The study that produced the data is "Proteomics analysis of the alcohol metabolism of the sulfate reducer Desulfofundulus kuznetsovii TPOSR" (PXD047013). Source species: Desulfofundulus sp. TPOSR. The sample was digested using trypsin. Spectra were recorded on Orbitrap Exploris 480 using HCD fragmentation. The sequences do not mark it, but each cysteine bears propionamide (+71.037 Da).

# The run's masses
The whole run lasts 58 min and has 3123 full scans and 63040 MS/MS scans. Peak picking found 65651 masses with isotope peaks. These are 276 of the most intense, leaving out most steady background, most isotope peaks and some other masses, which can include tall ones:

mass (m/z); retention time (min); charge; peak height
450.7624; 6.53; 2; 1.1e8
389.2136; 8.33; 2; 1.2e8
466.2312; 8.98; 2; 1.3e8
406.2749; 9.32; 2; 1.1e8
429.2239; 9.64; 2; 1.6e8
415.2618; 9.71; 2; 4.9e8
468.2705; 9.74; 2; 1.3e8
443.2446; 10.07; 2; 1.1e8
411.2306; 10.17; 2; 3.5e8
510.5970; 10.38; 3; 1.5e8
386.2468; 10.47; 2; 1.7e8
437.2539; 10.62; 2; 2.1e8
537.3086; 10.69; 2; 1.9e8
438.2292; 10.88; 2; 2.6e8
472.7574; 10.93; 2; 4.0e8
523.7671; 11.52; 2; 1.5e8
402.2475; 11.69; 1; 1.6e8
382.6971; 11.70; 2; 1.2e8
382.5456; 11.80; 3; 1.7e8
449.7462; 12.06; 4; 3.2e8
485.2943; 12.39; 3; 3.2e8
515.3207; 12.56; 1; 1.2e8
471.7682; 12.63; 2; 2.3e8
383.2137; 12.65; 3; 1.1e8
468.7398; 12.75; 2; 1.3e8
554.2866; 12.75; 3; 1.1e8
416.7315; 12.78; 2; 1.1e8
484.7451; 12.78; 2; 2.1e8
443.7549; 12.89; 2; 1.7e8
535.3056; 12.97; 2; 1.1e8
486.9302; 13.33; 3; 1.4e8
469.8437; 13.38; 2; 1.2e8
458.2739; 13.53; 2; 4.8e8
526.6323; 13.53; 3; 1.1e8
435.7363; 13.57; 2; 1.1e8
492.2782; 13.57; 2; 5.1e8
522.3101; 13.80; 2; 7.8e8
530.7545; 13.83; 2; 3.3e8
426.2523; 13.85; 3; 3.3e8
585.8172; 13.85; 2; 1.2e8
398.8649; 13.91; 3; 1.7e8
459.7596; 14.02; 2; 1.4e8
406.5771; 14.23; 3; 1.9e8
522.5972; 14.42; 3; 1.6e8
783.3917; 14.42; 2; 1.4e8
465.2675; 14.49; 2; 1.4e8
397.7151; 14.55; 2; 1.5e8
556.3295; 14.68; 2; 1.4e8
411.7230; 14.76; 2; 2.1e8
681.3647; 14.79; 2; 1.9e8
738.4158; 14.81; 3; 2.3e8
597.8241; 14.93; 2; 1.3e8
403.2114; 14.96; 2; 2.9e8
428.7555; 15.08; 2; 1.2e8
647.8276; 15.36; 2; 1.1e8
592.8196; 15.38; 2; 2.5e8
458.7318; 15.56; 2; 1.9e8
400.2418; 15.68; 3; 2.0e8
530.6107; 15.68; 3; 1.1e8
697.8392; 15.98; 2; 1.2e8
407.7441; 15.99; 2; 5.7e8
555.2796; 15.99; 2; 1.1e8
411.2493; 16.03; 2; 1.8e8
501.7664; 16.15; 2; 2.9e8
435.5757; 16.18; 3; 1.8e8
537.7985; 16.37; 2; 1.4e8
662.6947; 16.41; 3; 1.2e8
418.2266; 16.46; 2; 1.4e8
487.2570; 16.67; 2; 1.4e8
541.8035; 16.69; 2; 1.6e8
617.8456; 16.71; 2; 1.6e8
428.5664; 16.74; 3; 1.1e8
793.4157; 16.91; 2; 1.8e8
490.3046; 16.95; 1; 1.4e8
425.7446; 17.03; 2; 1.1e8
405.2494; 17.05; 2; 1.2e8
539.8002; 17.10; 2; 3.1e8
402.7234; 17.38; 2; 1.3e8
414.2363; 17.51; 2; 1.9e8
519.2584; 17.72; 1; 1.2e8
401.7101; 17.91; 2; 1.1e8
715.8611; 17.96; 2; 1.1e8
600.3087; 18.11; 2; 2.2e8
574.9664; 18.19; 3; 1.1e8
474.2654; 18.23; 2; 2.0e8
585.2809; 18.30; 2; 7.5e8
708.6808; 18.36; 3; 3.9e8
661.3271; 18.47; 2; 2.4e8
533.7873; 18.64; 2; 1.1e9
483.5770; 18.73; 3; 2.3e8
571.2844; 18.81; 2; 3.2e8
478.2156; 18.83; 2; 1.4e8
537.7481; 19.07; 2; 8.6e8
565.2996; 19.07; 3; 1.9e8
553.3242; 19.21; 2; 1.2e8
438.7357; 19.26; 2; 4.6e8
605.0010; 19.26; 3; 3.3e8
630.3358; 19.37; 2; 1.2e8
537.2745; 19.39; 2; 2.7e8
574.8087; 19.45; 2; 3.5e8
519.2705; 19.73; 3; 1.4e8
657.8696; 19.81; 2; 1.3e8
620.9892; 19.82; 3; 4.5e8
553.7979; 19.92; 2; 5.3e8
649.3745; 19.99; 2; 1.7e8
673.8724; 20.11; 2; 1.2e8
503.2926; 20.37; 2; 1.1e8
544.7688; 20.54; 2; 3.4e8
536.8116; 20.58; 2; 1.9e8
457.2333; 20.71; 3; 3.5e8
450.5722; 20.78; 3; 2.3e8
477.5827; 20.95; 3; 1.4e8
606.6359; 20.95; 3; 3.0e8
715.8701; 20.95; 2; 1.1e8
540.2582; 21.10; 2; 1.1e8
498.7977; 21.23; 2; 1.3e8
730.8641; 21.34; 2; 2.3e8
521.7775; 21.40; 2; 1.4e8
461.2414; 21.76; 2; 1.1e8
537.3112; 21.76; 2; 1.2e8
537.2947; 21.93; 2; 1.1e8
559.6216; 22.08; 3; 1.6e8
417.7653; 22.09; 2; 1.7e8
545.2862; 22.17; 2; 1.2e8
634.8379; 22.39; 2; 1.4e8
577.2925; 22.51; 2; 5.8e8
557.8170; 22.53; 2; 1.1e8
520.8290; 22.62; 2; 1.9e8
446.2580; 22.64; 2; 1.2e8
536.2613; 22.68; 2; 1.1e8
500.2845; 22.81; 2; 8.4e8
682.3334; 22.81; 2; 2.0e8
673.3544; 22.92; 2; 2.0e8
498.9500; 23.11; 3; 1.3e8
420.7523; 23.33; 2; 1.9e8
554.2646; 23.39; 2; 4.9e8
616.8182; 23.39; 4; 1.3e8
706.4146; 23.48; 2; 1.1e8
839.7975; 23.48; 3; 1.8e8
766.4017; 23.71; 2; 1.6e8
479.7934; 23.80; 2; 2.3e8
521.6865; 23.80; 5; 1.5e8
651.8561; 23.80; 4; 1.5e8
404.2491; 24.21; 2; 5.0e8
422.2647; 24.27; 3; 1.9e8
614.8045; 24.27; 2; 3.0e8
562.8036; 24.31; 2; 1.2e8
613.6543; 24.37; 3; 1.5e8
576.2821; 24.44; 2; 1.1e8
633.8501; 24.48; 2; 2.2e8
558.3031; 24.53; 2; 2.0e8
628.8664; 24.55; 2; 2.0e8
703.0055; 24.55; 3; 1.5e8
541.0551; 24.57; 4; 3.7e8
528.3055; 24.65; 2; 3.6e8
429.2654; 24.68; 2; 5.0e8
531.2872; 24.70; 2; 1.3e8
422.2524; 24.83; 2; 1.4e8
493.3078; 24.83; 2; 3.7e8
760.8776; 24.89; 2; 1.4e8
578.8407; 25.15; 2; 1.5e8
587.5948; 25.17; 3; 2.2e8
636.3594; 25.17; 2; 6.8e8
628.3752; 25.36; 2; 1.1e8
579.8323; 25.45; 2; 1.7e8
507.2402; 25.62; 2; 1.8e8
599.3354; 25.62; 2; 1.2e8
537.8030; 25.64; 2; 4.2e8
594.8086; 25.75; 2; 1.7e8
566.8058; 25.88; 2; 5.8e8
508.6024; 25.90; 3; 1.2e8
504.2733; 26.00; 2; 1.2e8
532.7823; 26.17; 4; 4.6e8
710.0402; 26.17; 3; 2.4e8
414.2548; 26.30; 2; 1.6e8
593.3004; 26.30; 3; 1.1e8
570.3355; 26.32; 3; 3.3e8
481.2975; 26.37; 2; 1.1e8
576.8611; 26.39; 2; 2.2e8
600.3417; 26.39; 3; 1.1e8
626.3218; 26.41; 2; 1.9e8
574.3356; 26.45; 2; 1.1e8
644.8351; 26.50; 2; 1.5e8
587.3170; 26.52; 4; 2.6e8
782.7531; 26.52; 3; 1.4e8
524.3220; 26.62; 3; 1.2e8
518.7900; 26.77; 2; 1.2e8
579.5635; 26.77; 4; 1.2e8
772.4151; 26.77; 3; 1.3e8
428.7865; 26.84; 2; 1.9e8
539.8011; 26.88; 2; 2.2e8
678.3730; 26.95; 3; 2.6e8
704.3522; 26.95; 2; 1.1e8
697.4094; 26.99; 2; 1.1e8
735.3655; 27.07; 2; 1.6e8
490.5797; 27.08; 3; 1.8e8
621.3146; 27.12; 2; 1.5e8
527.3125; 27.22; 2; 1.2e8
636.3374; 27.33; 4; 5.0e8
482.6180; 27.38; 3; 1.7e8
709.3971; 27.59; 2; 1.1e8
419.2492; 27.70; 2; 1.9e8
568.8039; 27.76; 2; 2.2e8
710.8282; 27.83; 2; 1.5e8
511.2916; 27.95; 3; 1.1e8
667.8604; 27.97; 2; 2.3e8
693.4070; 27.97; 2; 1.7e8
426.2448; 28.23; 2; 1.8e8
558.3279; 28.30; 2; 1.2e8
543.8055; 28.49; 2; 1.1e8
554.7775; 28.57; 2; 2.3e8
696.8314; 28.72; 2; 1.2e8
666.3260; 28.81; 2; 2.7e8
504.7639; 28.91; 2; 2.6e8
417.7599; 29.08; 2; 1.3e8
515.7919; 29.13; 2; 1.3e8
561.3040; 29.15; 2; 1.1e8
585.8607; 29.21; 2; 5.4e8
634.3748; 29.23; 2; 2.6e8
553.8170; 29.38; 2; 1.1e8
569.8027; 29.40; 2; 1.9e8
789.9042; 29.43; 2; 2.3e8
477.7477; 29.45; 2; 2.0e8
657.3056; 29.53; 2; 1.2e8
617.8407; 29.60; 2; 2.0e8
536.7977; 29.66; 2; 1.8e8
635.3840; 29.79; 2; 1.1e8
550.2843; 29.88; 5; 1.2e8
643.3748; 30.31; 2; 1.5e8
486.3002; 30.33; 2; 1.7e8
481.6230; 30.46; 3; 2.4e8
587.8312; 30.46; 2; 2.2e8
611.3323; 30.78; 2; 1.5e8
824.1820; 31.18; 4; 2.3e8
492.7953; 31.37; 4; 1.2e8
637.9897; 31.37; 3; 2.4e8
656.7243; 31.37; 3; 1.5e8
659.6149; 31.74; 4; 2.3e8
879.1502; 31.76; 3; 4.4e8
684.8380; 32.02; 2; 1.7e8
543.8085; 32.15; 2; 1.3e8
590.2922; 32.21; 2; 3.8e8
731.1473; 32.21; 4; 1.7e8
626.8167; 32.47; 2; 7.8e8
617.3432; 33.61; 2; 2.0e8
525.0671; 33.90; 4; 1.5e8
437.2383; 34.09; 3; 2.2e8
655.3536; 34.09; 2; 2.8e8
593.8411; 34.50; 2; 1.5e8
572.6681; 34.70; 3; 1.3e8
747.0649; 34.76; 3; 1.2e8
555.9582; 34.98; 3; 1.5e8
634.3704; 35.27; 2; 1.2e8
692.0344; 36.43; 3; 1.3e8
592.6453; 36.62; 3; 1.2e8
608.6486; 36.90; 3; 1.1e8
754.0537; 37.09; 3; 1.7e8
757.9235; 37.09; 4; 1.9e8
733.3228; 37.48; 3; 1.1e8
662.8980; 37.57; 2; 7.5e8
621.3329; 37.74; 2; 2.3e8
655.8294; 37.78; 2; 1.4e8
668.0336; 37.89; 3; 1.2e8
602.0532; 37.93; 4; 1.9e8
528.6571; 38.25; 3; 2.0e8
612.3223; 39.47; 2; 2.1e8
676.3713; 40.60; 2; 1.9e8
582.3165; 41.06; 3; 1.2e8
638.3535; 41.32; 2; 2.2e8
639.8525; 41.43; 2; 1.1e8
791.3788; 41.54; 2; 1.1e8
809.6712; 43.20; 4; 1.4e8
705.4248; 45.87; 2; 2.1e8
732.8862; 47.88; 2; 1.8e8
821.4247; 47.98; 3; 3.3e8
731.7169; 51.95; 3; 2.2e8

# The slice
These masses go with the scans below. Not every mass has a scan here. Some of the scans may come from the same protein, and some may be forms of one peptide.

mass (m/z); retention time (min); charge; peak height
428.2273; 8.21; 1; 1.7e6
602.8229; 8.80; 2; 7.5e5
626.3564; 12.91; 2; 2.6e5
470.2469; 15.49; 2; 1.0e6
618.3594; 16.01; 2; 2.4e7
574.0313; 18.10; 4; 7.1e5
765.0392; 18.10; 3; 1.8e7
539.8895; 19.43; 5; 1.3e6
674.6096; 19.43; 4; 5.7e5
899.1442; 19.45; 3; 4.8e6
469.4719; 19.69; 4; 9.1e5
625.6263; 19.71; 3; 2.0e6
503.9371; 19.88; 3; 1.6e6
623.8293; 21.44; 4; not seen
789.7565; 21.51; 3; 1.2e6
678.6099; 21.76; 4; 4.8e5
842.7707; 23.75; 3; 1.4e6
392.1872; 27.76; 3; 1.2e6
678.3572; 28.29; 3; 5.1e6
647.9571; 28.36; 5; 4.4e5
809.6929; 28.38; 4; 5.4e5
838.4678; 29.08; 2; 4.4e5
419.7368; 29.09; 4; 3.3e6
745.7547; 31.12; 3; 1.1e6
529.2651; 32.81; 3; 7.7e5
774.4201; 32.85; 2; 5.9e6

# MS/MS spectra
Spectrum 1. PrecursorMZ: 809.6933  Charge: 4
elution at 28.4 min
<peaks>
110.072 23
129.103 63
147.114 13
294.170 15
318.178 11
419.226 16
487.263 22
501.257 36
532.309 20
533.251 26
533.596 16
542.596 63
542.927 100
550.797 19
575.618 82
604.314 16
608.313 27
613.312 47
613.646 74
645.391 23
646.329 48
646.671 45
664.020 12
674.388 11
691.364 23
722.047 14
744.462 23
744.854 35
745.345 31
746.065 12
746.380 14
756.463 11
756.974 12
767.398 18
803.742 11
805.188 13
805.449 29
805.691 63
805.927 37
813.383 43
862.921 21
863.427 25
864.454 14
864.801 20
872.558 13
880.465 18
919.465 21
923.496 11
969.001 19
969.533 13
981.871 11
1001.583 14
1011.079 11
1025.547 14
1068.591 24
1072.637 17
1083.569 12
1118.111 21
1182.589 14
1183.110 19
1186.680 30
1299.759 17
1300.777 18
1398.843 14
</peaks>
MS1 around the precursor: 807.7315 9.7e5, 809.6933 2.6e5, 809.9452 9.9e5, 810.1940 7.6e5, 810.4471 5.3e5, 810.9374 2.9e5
First choice: HRPQFTPHVDTGDHVIVINAEKVILTGNK
ID confidence: confident, 99%
Fragment ions:
110.072,imm H
129.103,y1-H2O+
147.114,y1+
294.170,b2+
318.178,y3+
419.226,y4+
501.257,b8++
532.309,y5+
542.596,b14+++
542.927,b14+++ isotope
550.797,b9++
575.618,b15+++
608.313,b10++
613.312,b16+++
613.646,b16+++ isotope
645.391,y6+
646.329,b17+++
674.388,y19+++
722.047,b19+++
744.462,y7+
744.854,b13++
756.463,y14++
767.398,b6+
805.188,precursor-H2O++++
813.383,b14++
862.921,b15++
863.427,b15++ isotope
864.454,b7+
872.558,y8+
919.465,b16++
969.001,b17++
1001.583,y9+
1011.079,y19++
1025.547,b18++
1068.591,y20++
1072.637,y10+
1083.569,b9-NH3+
1118.111,y21++
1182.589,b21++
1186.680,y11+
1299.759,y12+
1398.843,y13+

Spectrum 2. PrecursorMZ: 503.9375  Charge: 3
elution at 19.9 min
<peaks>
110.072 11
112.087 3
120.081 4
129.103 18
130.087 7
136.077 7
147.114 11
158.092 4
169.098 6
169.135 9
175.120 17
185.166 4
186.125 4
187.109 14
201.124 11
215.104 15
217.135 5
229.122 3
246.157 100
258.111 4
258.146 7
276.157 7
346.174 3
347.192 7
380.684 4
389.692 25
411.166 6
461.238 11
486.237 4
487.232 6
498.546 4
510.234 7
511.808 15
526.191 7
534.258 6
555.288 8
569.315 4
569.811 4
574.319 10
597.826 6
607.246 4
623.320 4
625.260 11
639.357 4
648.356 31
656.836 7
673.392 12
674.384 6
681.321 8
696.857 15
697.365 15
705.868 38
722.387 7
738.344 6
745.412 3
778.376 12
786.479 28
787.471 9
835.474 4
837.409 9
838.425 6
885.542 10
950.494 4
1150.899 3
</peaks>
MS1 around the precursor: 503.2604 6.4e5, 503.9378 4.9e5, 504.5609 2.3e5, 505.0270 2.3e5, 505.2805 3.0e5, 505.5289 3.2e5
First choice: VDTGDHVIVINAEK
ID confidence: confident, 99%
Fragment ions:
110.072,imm H
129.103,y1-H2O+
130.087,y1-NH3+
147.114,y1+
187.109,a2+
215.104,b2+
258.146,y2-H2O+
276.157,y2+
347.192,y3+
411.166,int TGDH
461.238,y4+
511.808,y9++
569.315,y10++
574.319,y5+
597.826,y11++
607.246,b6-H2O+
625.260,b6+
639.357,y12-H2O++
648.356,y12++
673.392,y6+
696.857,y13-H2O++
697.365,y13-NH3++
705.868,y13++
786.479,y7+
837.409,b8+
885.542,y8+

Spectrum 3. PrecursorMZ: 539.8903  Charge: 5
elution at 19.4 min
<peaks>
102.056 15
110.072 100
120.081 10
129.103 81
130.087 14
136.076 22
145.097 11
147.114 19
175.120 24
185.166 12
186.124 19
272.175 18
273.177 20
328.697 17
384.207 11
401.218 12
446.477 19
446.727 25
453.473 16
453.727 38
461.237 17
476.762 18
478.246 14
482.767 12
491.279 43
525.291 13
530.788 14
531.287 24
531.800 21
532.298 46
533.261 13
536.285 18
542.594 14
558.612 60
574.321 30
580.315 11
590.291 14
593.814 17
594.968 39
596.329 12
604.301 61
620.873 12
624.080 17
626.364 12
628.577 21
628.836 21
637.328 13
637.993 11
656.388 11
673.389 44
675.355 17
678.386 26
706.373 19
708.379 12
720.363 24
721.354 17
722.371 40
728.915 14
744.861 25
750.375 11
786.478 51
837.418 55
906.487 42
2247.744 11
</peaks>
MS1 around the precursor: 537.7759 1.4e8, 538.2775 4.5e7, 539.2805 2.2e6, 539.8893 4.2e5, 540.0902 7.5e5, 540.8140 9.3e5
Relative to scan 2, the neutral mass is about 1185.62 Da heavier. Shared peaks include scan 2's y1+, y4+, y5+, y6+ and y7+.
First choice: GKHRPQFTPHVDTGDHVIVINAEK
ID confidence: fairly confident, 90%
Fragment ions:
102.056,imm E
110.072,imm H
120.081,imm F
129.103,y1-H2O+
130.087,y1-NH3+
147.114,y1+
186.124,b2+
461.237,y4+
476.762,b8++
525.291,b9++
536.285,precursor-H2O^5
558.612,b15+++
574.321,y5+
593.814,b10++
604.301,b16+++
637.328,b17+++
673.389,y6+
786.478,y7+
837.418,b15++

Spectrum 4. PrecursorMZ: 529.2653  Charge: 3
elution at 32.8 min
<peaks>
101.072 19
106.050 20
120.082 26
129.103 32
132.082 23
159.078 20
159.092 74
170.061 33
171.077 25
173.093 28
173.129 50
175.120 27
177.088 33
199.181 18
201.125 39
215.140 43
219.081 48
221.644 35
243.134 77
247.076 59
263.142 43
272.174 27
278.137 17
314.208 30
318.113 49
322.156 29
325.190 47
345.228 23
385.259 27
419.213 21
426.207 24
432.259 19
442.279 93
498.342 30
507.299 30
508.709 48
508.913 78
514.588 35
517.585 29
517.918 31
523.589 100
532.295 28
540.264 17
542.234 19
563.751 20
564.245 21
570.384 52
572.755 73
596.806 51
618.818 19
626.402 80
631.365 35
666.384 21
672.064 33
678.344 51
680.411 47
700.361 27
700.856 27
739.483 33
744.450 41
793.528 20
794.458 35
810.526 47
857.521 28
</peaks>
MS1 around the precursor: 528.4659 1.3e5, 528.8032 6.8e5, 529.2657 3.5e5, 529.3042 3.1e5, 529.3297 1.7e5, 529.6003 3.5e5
First choice: WYILDATDKPLGR, carrying a calcium ion in place of two protons (+37.947 Da) at an undetermined site
ID confidence: doubtful, 30%
Fragment ions:
159.092,imm W
175.120,y1+
221.644,y4++
322.156,a2+
345.228,y3+
442.279,y4+
523.589,precursor-NH3+++
563.751,b9-H2O++
564.245,b9-NH3++
572.755,b9++
618.818,y11++
700.361,y12++

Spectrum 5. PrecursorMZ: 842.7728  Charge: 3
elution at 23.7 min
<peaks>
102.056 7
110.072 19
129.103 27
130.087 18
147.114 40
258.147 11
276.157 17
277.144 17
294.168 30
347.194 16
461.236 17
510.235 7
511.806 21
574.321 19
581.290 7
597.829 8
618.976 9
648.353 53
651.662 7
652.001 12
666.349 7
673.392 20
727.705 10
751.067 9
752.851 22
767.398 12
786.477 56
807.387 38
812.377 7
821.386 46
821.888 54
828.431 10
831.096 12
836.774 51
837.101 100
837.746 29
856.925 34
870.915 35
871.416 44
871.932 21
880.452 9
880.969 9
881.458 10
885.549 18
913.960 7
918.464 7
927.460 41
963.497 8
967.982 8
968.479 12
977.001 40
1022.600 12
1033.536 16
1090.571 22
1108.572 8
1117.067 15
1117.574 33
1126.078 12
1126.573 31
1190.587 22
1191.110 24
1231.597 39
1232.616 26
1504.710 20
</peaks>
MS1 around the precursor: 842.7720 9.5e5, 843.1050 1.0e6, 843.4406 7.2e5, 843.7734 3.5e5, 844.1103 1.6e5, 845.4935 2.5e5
Compared with scan 3, the neutral mass is about 169.12 Da lighter. Recurring here: that scan's y1+, y4+, y5+, y6+ and y7+. Shifted by that mass, divided by the ion's charge: scan 3's b15++ to 752.851 (b13++ here).
First choice: HRPQFTPH[Oxidation]VDTGDHVIVINAEK
ID confidence: tentative, 60%
Close rivals: HRPQFTP[Oxidation]HVDTGDHVIVINAEK (doubtful, 10%)
The doubt is over which residue is modified.
Fragment ions, taking the likeliest candidate:
102.056,imm E
110.072,imm H
129.103,y1-H2O+
130.087,y1-NH3+
147.114,y1+
258.147,y2-H2O+
276.157,y2+
277.144,b2-NH3+
294.168,b2+
347.194,y3+
461.236,y4+
511.806,y9++
574.321,y5+
597.829,y11++
648.353,y12++
666.349,b5+
673.392,y6+
752.851,b13++
767.398,b6+
786.477,y7+
812.377,b14-H2O++
821.386,b14++
821.888,b14++ isotope
836.774,precursor-H2O+++
837.101,precursor-NH3+++
870.915,b15++
871.416,b15++ isotope
871.932,y16-NH3++
880.452,y16++
885.549,y8+
918.464,b16-H2O++
927.460,b16++
967.982,b17-H2O++
968.479,b17-NH3++
977.001,b17++
1022.600,y9+
1033.536,b18++
1090.571,b19++
1108.572,y20-NH3++
1117.067,y20++
1117.574,b20-NH3++
1126.078,b20++
1126.573,b20++ isotope
1190.587,b21++
1231.597,b10+
1504.710,b13+

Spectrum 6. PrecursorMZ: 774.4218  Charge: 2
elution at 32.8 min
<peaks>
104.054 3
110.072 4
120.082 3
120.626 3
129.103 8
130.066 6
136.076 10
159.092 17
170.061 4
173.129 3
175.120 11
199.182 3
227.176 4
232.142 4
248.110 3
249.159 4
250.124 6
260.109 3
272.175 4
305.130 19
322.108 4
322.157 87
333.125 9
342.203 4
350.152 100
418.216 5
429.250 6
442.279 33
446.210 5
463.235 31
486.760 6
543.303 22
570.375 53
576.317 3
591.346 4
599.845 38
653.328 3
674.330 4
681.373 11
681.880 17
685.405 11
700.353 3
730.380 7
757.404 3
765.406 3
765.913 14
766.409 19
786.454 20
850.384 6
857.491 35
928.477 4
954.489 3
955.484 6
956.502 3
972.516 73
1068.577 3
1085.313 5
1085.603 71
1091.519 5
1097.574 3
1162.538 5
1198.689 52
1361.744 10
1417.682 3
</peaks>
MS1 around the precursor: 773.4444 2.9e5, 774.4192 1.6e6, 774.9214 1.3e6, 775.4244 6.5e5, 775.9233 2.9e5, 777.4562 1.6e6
First choice: WYILDATDKPLGR
ID confidence: confident, 99%
Fragment ions:
136.076,imm Y
159.092,imm W
175.120,y1+
199.182,int IL-CO
227.176,int IL
232.142,y2+
322.157,a2+
342.203,int ILD
350.152,b2+
429.250,y8++
442.279,y4+
463.235,b3+
486.760,y9++
543.303,y10++
570.375,y5+
576.317,b4+
599.845,y11++
681.373,y12++
681.880,y12++ isotope
685.405,y6+
765.406,precursor-H2O++
765.913,precursor-NH3++
766.409,precursor-NH3++ isotope
786.454,y7+
857.491,y8+
955.484,y9-NH3+
972.516,y9+
1068.577,y10-NH3+
1085.603,y10+
1198.689,y11+
1361.744,y12+

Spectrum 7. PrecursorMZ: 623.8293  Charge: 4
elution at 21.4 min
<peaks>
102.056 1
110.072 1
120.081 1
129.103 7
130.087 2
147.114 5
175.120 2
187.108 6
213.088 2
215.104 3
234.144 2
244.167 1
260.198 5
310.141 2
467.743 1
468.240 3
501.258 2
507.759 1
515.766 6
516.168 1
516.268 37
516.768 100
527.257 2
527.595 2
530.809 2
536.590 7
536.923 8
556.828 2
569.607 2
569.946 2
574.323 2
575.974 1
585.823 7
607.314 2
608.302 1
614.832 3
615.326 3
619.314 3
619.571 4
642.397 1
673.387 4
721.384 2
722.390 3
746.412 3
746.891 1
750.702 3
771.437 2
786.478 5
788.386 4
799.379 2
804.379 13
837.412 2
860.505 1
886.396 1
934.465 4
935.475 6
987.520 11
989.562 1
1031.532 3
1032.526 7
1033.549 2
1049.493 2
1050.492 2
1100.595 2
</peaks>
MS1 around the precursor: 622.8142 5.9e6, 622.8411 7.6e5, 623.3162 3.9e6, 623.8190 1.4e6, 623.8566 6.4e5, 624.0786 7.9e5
First choice: HRPQFTPHVDT[Dehydrated]GDHVIVINAEK
ID confidence: doubtful, 20%
Close rivals: HRPQFTPHVDTGD[Dehydrated]HVIVINAEK (doubtful, 15%)
The doubt is over which residue is modified.
Fragment ions, taking the likeliest candidate:
102.056,imm E
110.072,imm H
120.081,imm F
129.103,y1-H2O+
130.087,y1-NH3+
147.114,y1+
187.108,b3-H2O++
501.258,b8++
536.590,b14+++
536.923,b14+++ isotope
569.607,b15+++
569.946,b15+++ isotope
574.323,y5+
575.974,y16+++
607.314,b16+++
608.302,b10++
619.314,precursor-H2O++++
619.571,precursor-NH3++++
673.387,y6+
746.412,y14++
786.478,y7+
804.379,b14++
987.520,y18++
1100.595,b9+

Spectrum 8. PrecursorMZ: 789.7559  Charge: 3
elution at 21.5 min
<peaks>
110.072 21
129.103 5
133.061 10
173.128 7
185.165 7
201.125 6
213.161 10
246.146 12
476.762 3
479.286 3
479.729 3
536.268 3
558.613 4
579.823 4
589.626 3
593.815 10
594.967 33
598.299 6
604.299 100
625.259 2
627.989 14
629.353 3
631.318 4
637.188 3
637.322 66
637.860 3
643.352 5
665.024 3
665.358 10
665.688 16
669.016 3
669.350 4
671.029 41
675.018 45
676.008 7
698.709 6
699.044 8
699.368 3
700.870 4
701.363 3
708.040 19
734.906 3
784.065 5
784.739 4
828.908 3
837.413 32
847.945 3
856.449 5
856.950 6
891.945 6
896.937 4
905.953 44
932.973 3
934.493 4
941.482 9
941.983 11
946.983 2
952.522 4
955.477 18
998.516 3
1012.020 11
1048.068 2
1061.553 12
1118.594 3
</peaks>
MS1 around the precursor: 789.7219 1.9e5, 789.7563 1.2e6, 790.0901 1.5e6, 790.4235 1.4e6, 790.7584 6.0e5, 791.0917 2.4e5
Against scan 3, this peptide measures about 328.17 Da lighter. Recurring here: that scan's b8++, b10++ and b15++. Moved by the same mass: that scan's y5+ to 246.146 (y2+ here).
First choice: GKHRPQFTPHVDTGDHVIVIN
ID confidence: confident, 99%
Fragment ions:
110.072,imm H
133.061,y1+
246.146,y2+
476.762,b8++
479.286,b4+
593.815,b10++
643.352,b11++
699.368,y13-H2O++
700.870,b12++
828.908,b15-NH3++
837.413,b15++
896.937,b16-H2O++
905.953,b16++
934.493,b8-H2O+
952.522,b8+
955.477,b17++
1012.020,b18++
1061.553,b19++

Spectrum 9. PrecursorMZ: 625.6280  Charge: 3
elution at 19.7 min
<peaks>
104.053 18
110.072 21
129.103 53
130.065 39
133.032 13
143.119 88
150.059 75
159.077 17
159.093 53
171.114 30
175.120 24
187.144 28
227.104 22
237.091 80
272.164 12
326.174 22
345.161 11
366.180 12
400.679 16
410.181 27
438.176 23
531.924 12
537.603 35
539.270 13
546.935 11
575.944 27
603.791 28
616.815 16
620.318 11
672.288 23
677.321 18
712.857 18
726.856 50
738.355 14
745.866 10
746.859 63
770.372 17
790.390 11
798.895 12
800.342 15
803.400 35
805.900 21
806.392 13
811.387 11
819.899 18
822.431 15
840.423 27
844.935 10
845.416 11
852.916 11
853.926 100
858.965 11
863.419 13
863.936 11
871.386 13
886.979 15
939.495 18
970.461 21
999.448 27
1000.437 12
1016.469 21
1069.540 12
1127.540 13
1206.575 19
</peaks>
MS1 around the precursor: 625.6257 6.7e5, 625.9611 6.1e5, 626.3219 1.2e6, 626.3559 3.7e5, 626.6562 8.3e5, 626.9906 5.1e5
First choice: GENHPHQAQKPEVWSM
ID confidence: confident, 99%
Fragment ions:
104.053,imm M
110.072,imm H
150.059,y1+
159.077,a2+
159.093,imm W
237.091,y2+
326.174,int PEV
400.679,b7++
410.181,a4+
438.176,b4+
603.791,b11-H2O++
672.288,b6+
677.321,b12++
726.856,b13++
800.342,b7+
811.387,b14-NH3++
819.899,b14++
863.419,b15++
871.386,b8+
999.448,b9+
1127.540,b10+
1206.575,b11-H2O+

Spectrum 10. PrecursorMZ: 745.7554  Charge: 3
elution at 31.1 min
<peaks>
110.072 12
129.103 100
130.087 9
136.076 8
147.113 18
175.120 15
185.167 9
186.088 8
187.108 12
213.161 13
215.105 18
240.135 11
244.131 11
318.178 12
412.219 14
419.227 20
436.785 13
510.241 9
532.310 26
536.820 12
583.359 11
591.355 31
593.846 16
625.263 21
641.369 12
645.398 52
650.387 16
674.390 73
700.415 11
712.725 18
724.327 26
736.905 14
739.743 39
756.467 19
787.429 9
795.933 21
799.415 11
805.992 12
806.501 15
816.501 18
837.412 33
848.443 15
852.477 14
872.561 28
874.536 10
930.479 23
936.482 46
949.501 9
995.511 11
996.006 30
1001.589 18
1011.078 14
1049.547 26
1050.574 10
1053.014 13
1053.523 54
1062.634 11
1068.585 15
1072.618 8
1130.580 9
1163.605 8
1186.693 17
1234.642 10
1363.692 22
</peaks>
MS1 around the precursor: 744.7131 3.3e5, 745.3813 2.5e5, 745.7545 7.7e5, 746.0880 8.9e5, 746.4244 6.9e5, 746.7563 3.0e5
Against scan 2, the neutral mass is about 725.45 Da heavier. Recurring here: that scan's b2+, b6+, b8+ and y1+. Moved by the same mass, divided by the ion's charge: scan 2's y2+ to 1001.589 (y9+ here), y4+ to 1186.693 (y11+ here), y9++ to 874.536 (y16++ here), y12++ to 1011.078 (y19++ here), y13++ to 1068.585 (y20++ here).
First choice: VDTGDHVIVINAEKVILTGNK
ID confidence: confident, 99%
Fragment ions:
110.072,imm H
129.103,y1-H2O+
130.087,y1-NH3+
147.113,y1+
185.167,int VI-CO
186.088,int NA
187.108,a2+
213.161,int VI
215.105,b2+
244.131,y2-NH3+
318.178,y3+
419.227,y4+
436.785,y8++
532.310,y5+
536.820,y10++
593.846,y11++
625.263,b6+
645.398,y6+
650.387,y12++
674.390,y19+++
712.725,y20+++
724.327,b7+
739.743,precursor-H2O+++
756.467,y14++
787.429,b15-NH3++
795.933,b15++
805.992,y15++
806.501,y15++ isotope
837.412,b8+
852.477,b16++
872.561,y8+
874.536,y16++
936.482,b9+
1001.589,y9+
1011.078,y19++
1049.547,b10+
1068.585,y20++
1163.605,b11+
1186.693,y11+
1234.642,b12+
1363.692,b13+

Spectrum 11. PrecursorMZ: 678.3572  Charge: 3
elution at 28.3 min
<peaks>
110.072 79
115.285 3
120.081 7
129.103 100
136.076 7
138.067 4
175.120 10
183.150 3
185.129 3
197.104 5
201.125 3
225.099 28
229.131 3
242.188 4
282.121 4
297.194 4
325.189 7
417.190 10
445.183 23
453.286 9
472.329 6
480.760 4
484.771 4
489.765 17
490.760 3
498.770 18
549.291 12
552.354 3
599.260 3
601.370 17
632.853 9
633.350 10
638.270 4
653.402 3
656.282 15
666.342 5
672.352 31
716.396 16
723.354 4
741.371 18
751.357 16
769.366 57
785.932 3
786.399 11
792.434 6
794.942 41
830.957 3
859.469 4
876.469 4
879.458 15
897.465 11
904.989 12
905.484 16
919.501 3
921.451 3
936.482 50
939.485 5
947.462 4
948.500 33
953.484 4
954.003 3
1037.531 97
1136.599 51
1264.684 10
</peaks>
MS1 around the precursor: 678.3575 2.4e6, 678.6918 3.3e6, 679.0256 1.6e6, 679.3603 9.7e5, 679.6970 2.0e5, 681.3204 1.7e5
First choice: HSGYPGGLKVTGYDELLAR
ID confidence: confident, 99%
Fragment ions:
110.072,imm H
136.076,imm Y
175.120,y1+
185.129,int LA
197.104,a2+
201.125,int VT
225.099,b2+
229.131,y2-NH3+
242.188,int LK
282.121,b3+
325.189,int PGGL
417.190,a4+
445.183,b4+
453.286,int PGGLK
472.329,y4+
489.765,b10-H2O++
498.770,b10++
549.291,b11++
552.354,int PGGLKV
599.260,b6+
601.370,y5+
632.853,y11++
633.350,y11++ isotope
638.270,b7-H2O+
656.282,b7+
672.352,precursor-H2O+++
716.396,y6+
741.371,a8+
751.357,b8-H2O+
769.366,b8+
785.932,y15-H2O++
794.942,y15++
876.469,y16++
879.458,y7+
897.465,b9+
904.989,y17++
905.484,y17++ isotope
921.451,b18-NH3++
936.482,y8+
939.485,y18-H2O++
948.500,y18++
1037.531,y9+
1136.599,y10+
1264.684,y11+

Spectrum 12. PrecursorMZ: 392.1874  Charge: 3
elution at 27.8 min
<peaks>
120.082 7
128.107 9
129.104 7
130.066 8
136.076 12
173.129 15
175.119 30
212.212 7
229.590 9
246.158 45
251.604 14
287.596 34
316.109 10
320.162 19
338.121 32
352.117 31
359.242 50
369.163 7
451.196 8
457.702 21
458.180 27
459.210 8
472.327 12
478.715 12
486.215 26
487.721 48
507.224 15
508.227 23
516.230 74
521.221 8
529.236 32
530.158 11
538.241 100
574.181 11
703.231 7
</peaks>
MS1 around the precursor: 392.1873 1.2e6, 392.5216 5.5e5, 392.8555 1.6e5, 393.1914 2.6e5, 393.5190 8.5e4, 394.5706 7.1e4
First choice: VTGYDELLAR, carrying a calcium ion in place of two protons (+37.947 Da) at an undetermined site
ID confidence: fairly confident, 90%
Fragment ions:
136.076,imm Y
173.129,a2+
175.119,y1+
246.158,y2+
359.242,y3+
369.163,y6-NH3++
459.210,y7++
472.327,y4+
478.715,y8-H2O++
487.721,y8++
529.236,y9-H2O++
538.241,y9++
574.181,b5+
703.231,b6+

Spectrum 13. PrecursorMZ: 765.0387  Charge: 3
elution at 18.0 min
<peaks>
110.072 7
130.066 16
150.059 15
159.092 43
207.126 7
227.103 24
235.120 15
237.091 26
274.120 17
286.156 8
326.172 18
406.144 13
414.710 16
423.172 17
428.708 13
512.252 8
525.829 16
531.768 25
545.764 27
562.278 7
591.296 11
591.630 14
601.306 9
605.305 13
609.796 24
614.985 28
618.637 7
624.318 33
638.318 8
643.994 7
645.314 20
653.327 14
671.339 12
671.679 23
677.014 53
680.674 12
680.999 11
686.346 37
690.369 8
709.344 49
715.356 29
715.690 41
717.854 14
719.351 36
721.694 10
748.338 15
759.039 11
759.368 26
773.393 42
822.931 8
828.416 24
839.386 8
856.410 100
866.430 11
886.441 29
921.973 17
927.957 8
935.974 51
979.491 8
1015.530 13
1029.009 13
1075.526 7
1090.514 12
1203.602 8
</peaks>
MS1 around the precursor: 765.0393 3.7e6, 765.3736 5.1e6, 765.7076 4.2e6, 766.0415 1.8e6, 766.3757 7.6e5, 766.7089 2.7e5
Relative to scan 9, this peptide measures about 418.23 Da heavier. Recurring here: scan 9's y1+ and y2+. Moved by the same mass, divided by the ion's charge: that scan's b4+ to 856.410 (b7+ here), b6+ to 1090.514 (b9+ here), b7++ to 609.796 (b10++ here), b12++ to 886.441 (b15++ here), b13++ to 935.974 (b16++ here).
First choice: VYRGENHPHQAQKPEVWSM
ID confidence: confident, 99%
Fragment ions:
110.072,imm H
150.059,y1+
159.092,imm W
207.126,int HP-CO
227.103,int PE
235.120,int HP
237.091,y2+
274.120,int WS
286.156,int VW
326.172,int PEV
423.172,y3+
428.708,b7++
512.252,int PEVW
545.764,b9++
562.278,int PHQAQ
605.305,b5+
609.796,b10++
645.314,b11++
690.369,int PHQAQK
709.344,b12++
719.351,b6+
748.338,y6+
759.039,precursor-H2O+++
759.368,precursor-NH3+++
773.393,b13++
828.416,a7+
839.386,b7-NH3+
856.410,b7+
886.441,b15++
935.974,b16++
1029.009,b17++
1075.526,y9+
1090.514,b9+
1203.602,y10+

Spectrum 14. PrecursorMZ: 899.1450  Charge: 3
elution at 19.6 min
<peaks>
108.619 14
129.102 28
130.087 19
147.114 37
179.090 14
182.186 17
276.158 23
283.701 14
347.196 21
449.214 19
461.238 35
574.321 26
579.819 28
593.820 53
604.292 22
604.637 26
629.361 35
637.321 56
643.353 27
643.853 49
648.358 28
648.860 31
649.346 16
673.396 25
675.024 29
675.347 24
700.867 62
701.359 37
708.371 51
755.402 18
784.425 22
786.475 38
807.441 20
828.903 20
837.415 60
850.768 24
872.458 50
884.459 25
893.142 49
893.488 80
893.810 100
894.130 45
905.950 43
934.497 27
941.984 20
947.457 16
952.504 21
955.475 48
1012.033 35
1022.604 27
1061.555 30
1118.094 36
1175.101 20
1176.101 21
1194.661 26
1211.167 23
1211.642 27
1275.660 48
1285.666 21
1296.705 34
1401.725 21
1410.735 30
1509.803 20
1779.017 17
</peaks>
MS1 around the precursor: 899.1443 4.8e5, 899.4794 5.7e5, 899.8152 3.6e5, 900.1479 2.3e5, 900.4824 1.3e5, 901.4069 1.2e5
The same neutral mass as scan 3, at another charge and at about the same time. Shared peaks include scan 3's b10++, b15++, y1+, y4+, y5+, y6+ and y7+.
First choice: GKHRPQFTPHVDTGDHVIVINAEK
ID confidence: confident, 99%
Fragment ions:
129.102,y1-H2O+
130.087,y1-NH3+
147.114,y1+
276.158,y2+
347.196,y3+
449.214,int PHVD
461.238,y4+
574.321,y5+
593.820,b10++
643.353,b11++
648.358,y12++
648.860,y12++ isotope
673.396,y6+
700.867,b12++
755.402,y14++
786.475,y7+
828.903,b15-NH3++
837.415,b15++
872.458,y16++
893.142,precursor-H2O+++
905.950,b16++
934.497,b8-H2O+
952.504,b8+
955.475,b17++
1012.033,b18++
1022.604,y9+
1061.555,b19++
1118.094,b20++
1175.101,b21++
1194.661,y11+
1410.735,y13+
1509.803,y14+

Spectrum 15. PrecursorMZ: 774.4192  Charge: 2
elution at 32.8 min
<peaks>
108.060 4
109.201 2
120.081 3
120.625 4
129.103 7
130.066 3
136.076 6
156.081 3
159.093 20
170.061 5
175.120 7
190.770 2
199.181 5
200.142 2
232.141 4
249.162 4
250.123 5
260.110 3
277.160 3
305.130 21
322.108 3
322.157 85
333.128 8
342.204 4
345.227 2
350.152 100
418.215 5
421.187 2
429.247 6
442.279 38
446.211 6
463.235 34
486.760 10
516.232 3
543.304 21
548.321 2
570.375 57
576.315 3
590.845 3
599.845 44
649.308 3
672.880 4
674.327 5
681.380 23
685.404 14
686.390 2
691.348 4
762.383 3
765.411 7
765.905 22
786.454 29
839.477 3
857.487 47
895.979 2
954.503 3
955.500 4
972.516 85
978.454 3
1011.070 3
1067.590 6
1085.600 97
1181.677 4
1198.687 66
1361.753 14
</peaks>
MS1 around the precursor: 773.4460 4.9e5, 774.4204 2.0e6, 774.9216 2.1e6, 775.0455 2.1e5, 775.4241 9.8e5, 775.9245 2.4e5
Same precursor as scan 6 and at about the same time. Recurring here: scan 6's y9+, y9++, y10+, y10++, y11+, y11++, y12+ and y12++.
First choice: WYILDATDKPLGR
ID confidence: confident, 99%
Fragment ions:
136.076,imm Y
159.093,imm W
175.120,y1+
232.141,y2+
322.157,a2+
342.204,int ILD
345.227,y3+
350.152,b2+
429.247,y8++
442.279,y4+
463.235,b3+
486.760,y9++
543.304,y10++
570.375,y5+
576.315,b4+
590.845,y11-H2O++
599.845,y11++
681.380,y12++
685.404,y6+
691.348,b5+
762.383,b6+
765.411,precursor-H2O++
765.905,precursor-NH3++
786.454,y7+
839.477,y8-H2O+
857.487,y8+
954.503,y9-H2O+
955.500,y9-H2O+ isotope
972.516,y9+
978.454,b8+
1067.590,y10-H2O+
1085.600,y10+
1198.687,y11+
1361.753,y12+

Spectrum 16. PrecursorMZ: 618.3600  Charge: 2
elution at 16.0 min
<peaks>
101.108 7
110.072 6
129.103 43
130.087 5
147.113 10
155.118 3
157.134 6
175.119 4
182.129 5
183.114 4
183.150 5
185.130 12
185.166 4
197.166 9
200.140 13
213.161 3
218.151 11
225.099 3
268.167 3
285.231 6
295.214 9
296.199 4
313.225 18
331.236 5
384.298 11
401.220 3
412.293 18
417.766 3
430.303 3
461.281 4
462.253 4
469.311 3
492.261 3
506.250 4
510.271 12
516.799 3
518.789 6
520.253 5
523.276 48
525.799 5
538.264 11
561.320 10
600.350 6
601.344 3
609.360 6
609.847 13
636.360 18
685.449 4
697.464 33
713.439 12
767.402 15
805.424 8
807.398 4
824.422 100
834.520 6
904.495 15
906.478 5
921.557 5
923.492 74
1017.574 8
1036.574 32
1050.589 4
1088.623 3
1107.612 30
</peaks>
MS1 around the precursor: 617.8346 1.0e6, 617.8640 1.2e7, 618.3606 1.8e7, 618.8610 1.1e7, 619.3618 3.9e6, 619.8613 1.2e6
First choice: KAIVGMLPHNR
ID confidence: confident, 99%
Fragment ions:
101.108,a1+
110.072,imm H
157.134,int AI-CO
175.119,y1+
182.129,b2-H2O+
183.114,b2-NH3+
185.130,int AI
185.166,int IV-CO
200.140,b2+
213.161,int IV
285.231,a3+
295.214,b3-H2O+
296.199,b3-NH3+
313.225,b3+
384.298,a4+
401.220,int IVGM
412.293,b4+
462.253,y8++
469.311,b5+
506.250,y4-NH3+
518.789,y9++
523.276,y4+
600.350,b6+
609.847,precursor-NH3++
636.360,y5+
685.449,a7+
713.439,b7+
767.402,y6+
807.398,y7-NH3+
824.422,y7+
923.492,y8+
1036.574,y9+
1107.612,y10+

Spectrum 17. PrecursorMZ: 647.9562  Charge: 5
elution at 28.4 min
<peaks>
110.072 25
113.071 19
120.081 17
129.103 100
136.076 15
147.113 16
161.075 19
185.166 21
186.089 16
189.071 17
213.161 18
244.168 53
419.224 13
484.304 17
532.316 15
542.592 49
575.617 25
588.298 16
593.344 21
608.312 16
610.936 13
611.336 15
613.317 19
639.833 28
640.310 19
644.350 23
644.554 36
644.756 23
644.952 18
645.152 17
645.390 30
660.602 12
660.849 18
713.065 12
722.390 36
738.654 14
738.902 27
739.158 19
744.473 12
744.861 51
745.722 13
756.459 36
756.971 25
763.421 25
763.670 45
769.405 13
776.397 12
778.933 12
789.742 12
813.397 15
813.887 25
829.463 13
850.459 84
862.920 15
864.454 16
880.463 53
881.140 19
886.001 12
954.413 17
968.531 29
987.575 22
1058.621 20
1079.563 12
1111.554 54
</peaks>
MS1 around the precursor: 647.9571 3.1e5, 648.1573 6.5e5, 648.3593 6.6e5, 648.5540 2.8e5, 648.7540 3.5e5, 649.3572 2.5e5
Same neutral mass as scan 1, at another charge and at about the same time. Recurring here: that scan's b15+++, b16+++, y1+, y4+, y5+, y6+, y7+ and y14++.
First choice: HRPQFTPHVDTGDHVIVINAEKVILTGNK
ID confidence: fairly confident, 90%
Fragment ions:
110.072,imm H
120.081,imm F
129.103,y1-H2O+
147.113,y1+
419.224,y4+
532.316,y5+
542.592,b14+++
575.617,b15+++
608.312,b10++
613.317,b16+++
644.350,precursor-H2O^5
644.554,precursor-NH3^5
644.756,precursor-NH3^5 isotope
644.952,precursor-NH3^5 2nd isotope
645.152,precursor-NH3^5 3rd isotope
645.390,y6+
744.473,y7+
744.861,b13++
745.722,b20+++
756.459,y14++
813.397,b14++
862.920,b15++
864.454,b7+

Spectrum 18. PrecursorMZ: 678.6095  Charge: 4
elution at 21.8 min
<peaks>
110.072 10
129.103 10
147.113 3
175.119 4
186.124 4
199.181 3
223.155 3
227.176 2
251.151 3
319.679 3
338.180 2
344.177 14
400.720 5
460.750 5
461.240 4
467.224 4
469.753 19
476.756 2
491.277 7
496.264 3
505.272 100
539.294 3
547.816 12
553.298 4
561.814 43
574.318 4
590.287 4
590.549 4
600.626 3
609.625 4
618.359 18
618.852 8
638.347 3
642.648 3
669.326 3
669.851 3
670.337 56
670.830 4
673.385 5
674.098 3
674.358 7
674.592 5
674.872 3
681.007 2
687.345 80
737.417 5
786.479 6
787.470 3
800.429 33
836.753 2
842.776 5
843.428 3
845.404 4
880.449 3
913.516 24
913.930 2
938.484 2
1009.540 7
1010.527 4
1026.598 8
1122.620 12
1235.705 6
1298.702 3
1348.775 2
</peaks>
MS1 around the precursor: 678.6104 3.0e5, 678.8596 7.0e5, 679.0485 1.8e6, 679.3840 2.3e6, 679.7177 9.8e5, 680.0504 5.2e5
First choice: GKHRPQFTPH[Oxidation]VDTGDHVIVINAEK
ID confidence: doubtful, 20%
Close rivals: GKHRPQFTP[Oxidation]HVDTGDHVIVINAEK (doubtful, 10%)
The doubt is over which residue is modified.
Fragment ions, taking the likeliest candidate:
110.072,imm H
129.103,y1-H2O+
147.113,y1+
186.124,b2+
461.240,y4+
476.756,b8++
574.318,y5+
609.625,b16+++
642.648,b17+++
673.385,y6+
674.098,precursor-H2O++++
786.479,y7+
845.404,b15++
880.449,y16++
913.930,b16++

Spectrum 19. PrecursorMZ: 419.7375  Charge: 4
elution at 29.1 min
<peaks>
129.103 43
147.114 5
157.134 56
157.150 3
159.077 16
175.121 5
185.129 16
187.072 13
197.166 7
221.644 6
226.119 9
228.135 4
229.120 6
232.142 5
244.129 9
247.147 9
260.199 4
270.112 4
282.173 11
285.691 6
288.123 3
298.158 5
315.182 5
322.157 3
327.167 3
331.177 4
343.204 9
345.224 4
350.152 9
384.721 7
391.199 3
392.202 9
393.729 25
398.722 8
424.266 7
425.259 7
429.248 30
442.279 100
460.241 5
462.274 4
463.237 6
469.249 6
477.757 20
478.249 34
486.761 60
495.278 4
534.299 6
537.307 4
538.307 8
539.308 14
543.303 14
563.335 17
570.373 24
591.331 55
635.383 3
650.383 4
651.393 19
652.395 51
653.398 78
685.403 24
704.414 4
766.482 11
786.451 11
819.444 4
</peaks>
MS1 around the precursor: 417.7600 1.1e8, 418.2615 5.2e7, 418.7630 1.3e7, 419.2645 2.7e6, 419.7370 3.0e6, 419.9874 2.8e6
Relative to scan 6, this peptide measures about 128.09 Da heavier. Recurring here: that scan's y2+, y4+, y5+, y6+, y7+, y8++, y9++ and y10++. Moved by the same mass: scan 6's b2+ to 478.249 (b3+ here), b3+ to 591.331 (b4+ here), b4+ to 704.414 (b5+ here).
First choice: KWYILDATDKPLGR
ID confidence: confident, 99%
Fragment ions:
159.077,int DA-CO
175.121,y1+
187.072,int DA
221.644,y4++
229.120,int LD
232.142,y2+
244.129,int DK
270.112,int DAT-H2O
285.691,y5++
288.123,int DAT
298.158,b2-NH3+
315.182,b2+
322.157,int WY-CO
343.204,y6++
345.224,y3+
350.152,int WY
384.721,y7-H2O++
393.729,y7++
424.266,y4-H2O+
429.248,y8++
442.279,y4+
460.241,b3-H2O+
463.237,int WYI
477.757,y9-H2O++
478.249,b3+
486.761,y9++
534.299,y10-H2O++
543.303,y10++
563.335,a4+
570.373,y5+
591.331,b4+
685.403,y6+
704.414,b5+
786.451,y7+
819.444,b6+

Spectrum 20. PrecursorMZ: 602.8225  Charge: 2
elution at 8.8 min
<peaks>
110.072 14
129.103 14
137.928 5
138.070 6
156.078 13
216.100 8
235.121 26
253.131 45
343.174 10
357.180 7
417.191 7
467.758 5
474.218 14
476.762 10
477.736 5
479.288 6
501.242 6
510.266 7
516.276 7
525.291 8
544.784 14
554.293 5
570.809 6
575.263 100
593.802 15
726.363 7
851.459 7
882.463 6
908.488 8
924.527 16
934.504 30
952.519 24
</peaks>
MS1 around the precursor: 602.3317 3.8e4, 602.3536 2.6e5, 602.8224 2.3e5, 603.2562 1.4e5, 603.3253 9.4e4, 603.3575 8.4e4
Compared with scan 8, the neutral mass is about 1162.62 Da lighter. Shared peaks include scan 8's b4+, b8+ and b8++.
First choice: GKHRPQFTPH
ID confidence: confident, 99%
Fragment ions:
110.072,imm H
156.078,y1+
235.121,y2-H2O+
253.131,y2+
467.758,b8-H2O++
476.762,b8++
479.288,b4+
510.266,y8++
525.291,b9++
726.363,y6+
882.463,y7+
924.527,a8+
934.504,b8-H2O+
952.519,b8+

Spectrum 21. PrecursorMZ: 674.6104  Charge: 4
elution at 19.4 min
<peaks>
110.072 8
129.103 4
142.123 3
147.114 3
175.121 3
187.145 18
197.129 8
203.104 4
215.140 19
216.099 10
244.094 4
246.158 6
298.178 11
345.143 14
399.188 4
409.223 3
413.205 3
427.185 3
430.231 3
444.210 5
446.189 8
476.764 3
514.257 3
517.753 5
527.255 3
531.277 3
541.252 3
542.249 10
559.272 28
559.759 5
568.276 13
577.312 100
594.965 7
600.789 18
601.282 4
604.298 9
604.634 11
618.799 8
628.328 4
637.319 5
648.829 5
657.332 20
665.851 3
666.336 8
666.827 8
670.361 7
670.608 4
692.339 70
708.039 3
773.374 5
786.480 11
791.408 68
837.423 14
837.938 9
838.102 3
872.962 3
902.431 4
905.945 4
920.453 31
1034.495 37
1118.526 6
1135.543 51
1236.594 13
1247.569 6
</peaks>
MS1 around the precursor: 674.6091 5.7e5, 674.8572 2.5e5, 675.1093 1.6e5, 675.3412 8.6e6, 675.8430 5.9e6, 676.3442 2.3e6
The same neutral mass as scan 14, in a different charge state and at about the same time. Recurring here: scan 14's b15++, b16++, y1+ and y7+.
First choice: GKHRPQFTPHVDTGDHVIVINAEK
ID confidence: fairly confident, 90%
Fragment ions:
110.072,imm H
129.103,y1-H2O+
147.114,y1+
444.210,y4-NH3+
476.764,b8++
604.298,b16+++
604.634,b16+++ isotope
628.328,y22++++
637.319,b17+++
670.361,precursor-NH3++++
670.608,precursor-NH3++++ isotope
692.339,b12-NH3++
708.039,b19+++
786.480,y7+
837.423,b15++
905.945,b16++

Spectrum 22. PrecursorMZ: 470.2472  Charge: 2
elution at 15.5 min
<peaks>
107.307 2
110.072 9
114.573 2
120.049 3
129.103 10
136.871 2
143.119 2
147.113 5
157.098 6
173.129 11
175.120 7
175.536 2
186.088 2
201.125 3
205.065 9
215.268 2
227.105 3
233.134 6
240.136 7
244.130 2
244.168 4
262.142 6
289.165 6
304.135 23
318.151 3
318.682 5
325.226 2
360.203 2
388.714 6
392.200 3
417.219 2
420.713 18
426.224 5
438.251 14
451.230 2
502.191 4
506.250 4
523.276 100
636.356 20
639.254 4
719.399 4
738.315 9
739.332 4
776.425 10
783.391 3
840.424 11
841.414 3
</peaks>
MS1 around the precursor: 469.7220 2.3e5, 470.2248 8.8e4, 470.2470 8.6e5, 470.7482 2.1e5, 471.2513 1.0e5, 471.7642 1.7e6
Compared with scan 16, the neutral mass is about 296.23 Da lighter. Recurring here: scan 16's y1+, y4+ and y5+. Moved by the same mass: that scan's b7+ to 417.219 (b4+ here).
First choice: VGM[Oxidation]LPHNR
ID confidence: confident, 99%
Fragment ions:
110.072,imm H
129.103,a2+
157.098,b2+
175.120,y1+
205.065,int GM[Oxidation]
240.136,b3-CH4SO+
262.142,y4++
289.165,y2+
304.135,b3+
318.151,int GM[Oxidation]L
318.682,y5++
360.203,y6-CH4SO++
388.714,y7-CH4SO++
392.200,y6++
417.219,b4+
420.713,y7++
426.224,y3+
438.251,precursor-CH4SO++
506.250,y4-NH3+
523.276,y4+
636.356,y5+
719.399,y6-CH4SO+
776.425,y7-CH4SO+
783.391,y6+
840.424,y7+

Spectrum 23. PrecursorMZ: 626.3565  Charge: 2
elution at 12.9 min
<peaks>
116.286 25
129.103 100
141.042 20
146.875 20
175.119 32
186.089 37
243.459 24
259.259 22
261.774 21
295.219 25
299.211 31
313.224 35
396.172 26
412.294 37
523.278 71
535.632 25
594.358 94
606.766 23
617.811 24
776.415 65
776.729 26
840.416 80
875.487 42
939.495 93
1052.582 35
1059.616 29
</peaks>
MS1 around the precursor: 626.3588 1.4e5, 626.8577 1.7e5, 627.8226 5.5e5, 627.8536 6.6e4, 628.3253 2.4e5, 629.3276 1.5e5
Compared with scan 16, this peptide measures about 15.99 Da heavier. Recurring here: that scan's b3+, b4+, y1+ and y4+. Moved by the same mass: scan 16's y7+ to 840.416, y8+ to 939.495, y9+ to 1052.582.
First choice: KAIVGM[Oxidation]LPHNR
ID confidence: confident, 99%
Fragment ions:
175.119,y1+
295.219,b3-H2O+
313.224,b3+
412.294,b4+
523.278,y4+
594.358,precursor-CH4SO++
776.415,y7-CH4SO+
840.416,y7+
875.487,y8-CH4SO+
939.495,y8+
1052.582,y9+
1059.616,y10-CH4SO+

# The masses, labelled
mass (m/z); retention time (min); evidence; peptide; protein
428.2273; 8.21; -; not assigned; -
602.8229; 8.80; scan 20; GKHRPQFTPH; rplM
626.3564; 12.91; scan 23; KAIVGM[Oxidation]LPHNR; rplM
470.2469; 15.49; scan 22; VGM[Oxidation]LPHNR; rplM
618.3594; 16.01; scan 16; KAIVGMLPHNR; rplM
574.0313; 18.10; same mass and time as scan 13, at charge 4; VYRGENHPHQAQKPEVWSM; rplM
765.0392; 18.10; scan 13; VYRGENHPHQAQKPEVWSM; rplM
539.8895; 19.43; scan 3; GKHRPQFTPHVDTGDHVIVINAEK; rplM
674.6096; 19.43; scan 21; GKHRPQFTPHVDTGDHVIVINAEK; rplM
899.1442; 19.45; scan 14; GKHRPQFTPHVDTGDHVIVINAEK; rplM
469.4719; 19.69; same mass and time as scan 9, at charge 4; GENHPHQAQKPEVWSM; rplM
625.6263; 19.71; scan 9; GENHPHQAQKPEVWSM; rplM
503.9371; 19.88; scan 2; VDTGDHVIVINAEK; rplM
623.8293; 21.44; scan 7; HRPQFTPHVDT[Dehydrated]GDHVIVINAEK (only a guess); rplM, if the peptide is right
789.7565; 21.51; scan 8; GKHRPQFTPHVDTGDHVIVIN; rplM
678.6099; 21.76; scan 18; GKHRPQFTPH[Oxidation]VDTGDHVIVINAEK (only a guess); rplM, if the peptide is right
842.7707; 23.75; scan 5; HRPQFTPH[Oxidation]VDTGDHVIVINAEK (uncertain); rplM, if the peptide is right
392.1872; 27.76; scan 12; VTGYDELLAR with a calcium ion in place of two protons (+37.947 Da) (unlocalised); rplM
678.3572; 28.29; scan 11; HSGYPGGLKVTGYDELLAR; rplM
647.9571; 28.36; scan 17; HRPQFTPHVDTGDHVIVINAEKVILTGNK; rplM
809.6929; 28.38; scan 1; HRPQFTPHVDTGDHVIVINAEKVILTGNK; rplM
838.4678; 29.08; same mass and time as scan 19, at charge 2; KWYILDATDKPLGR; rplM
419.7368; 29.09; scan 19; KWYILDATDKPLGR; rplM
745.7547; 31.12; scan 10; VDTGDHVIVINAEKVILTGNK; rplM
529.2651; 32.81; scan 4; WYILDATDKPLGR plus a calcium ion in place of two protons (+37.947 Da), site not determined (only a guess); rplM, if the peptide is right
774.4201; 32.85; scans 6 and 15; WYILDATDKPLGR; rplM

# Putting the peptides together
- Scans 1, 2, 3, 6, 8, 9, 10, 11, 12, 13, 14, 15, 16, 17, 19, 20, 21, 22 and 23: 14 peptides of Large ribosomal subunit protein uL13 (rplM, A0A1M6GB11, Desulfofundulus thermosubterraneus). These scans cover residues 15-28, 39-69, 78-96, 104-114 and 125-143 of its 143 residues. Scans 4, 5, 7 and 18 may belong here too.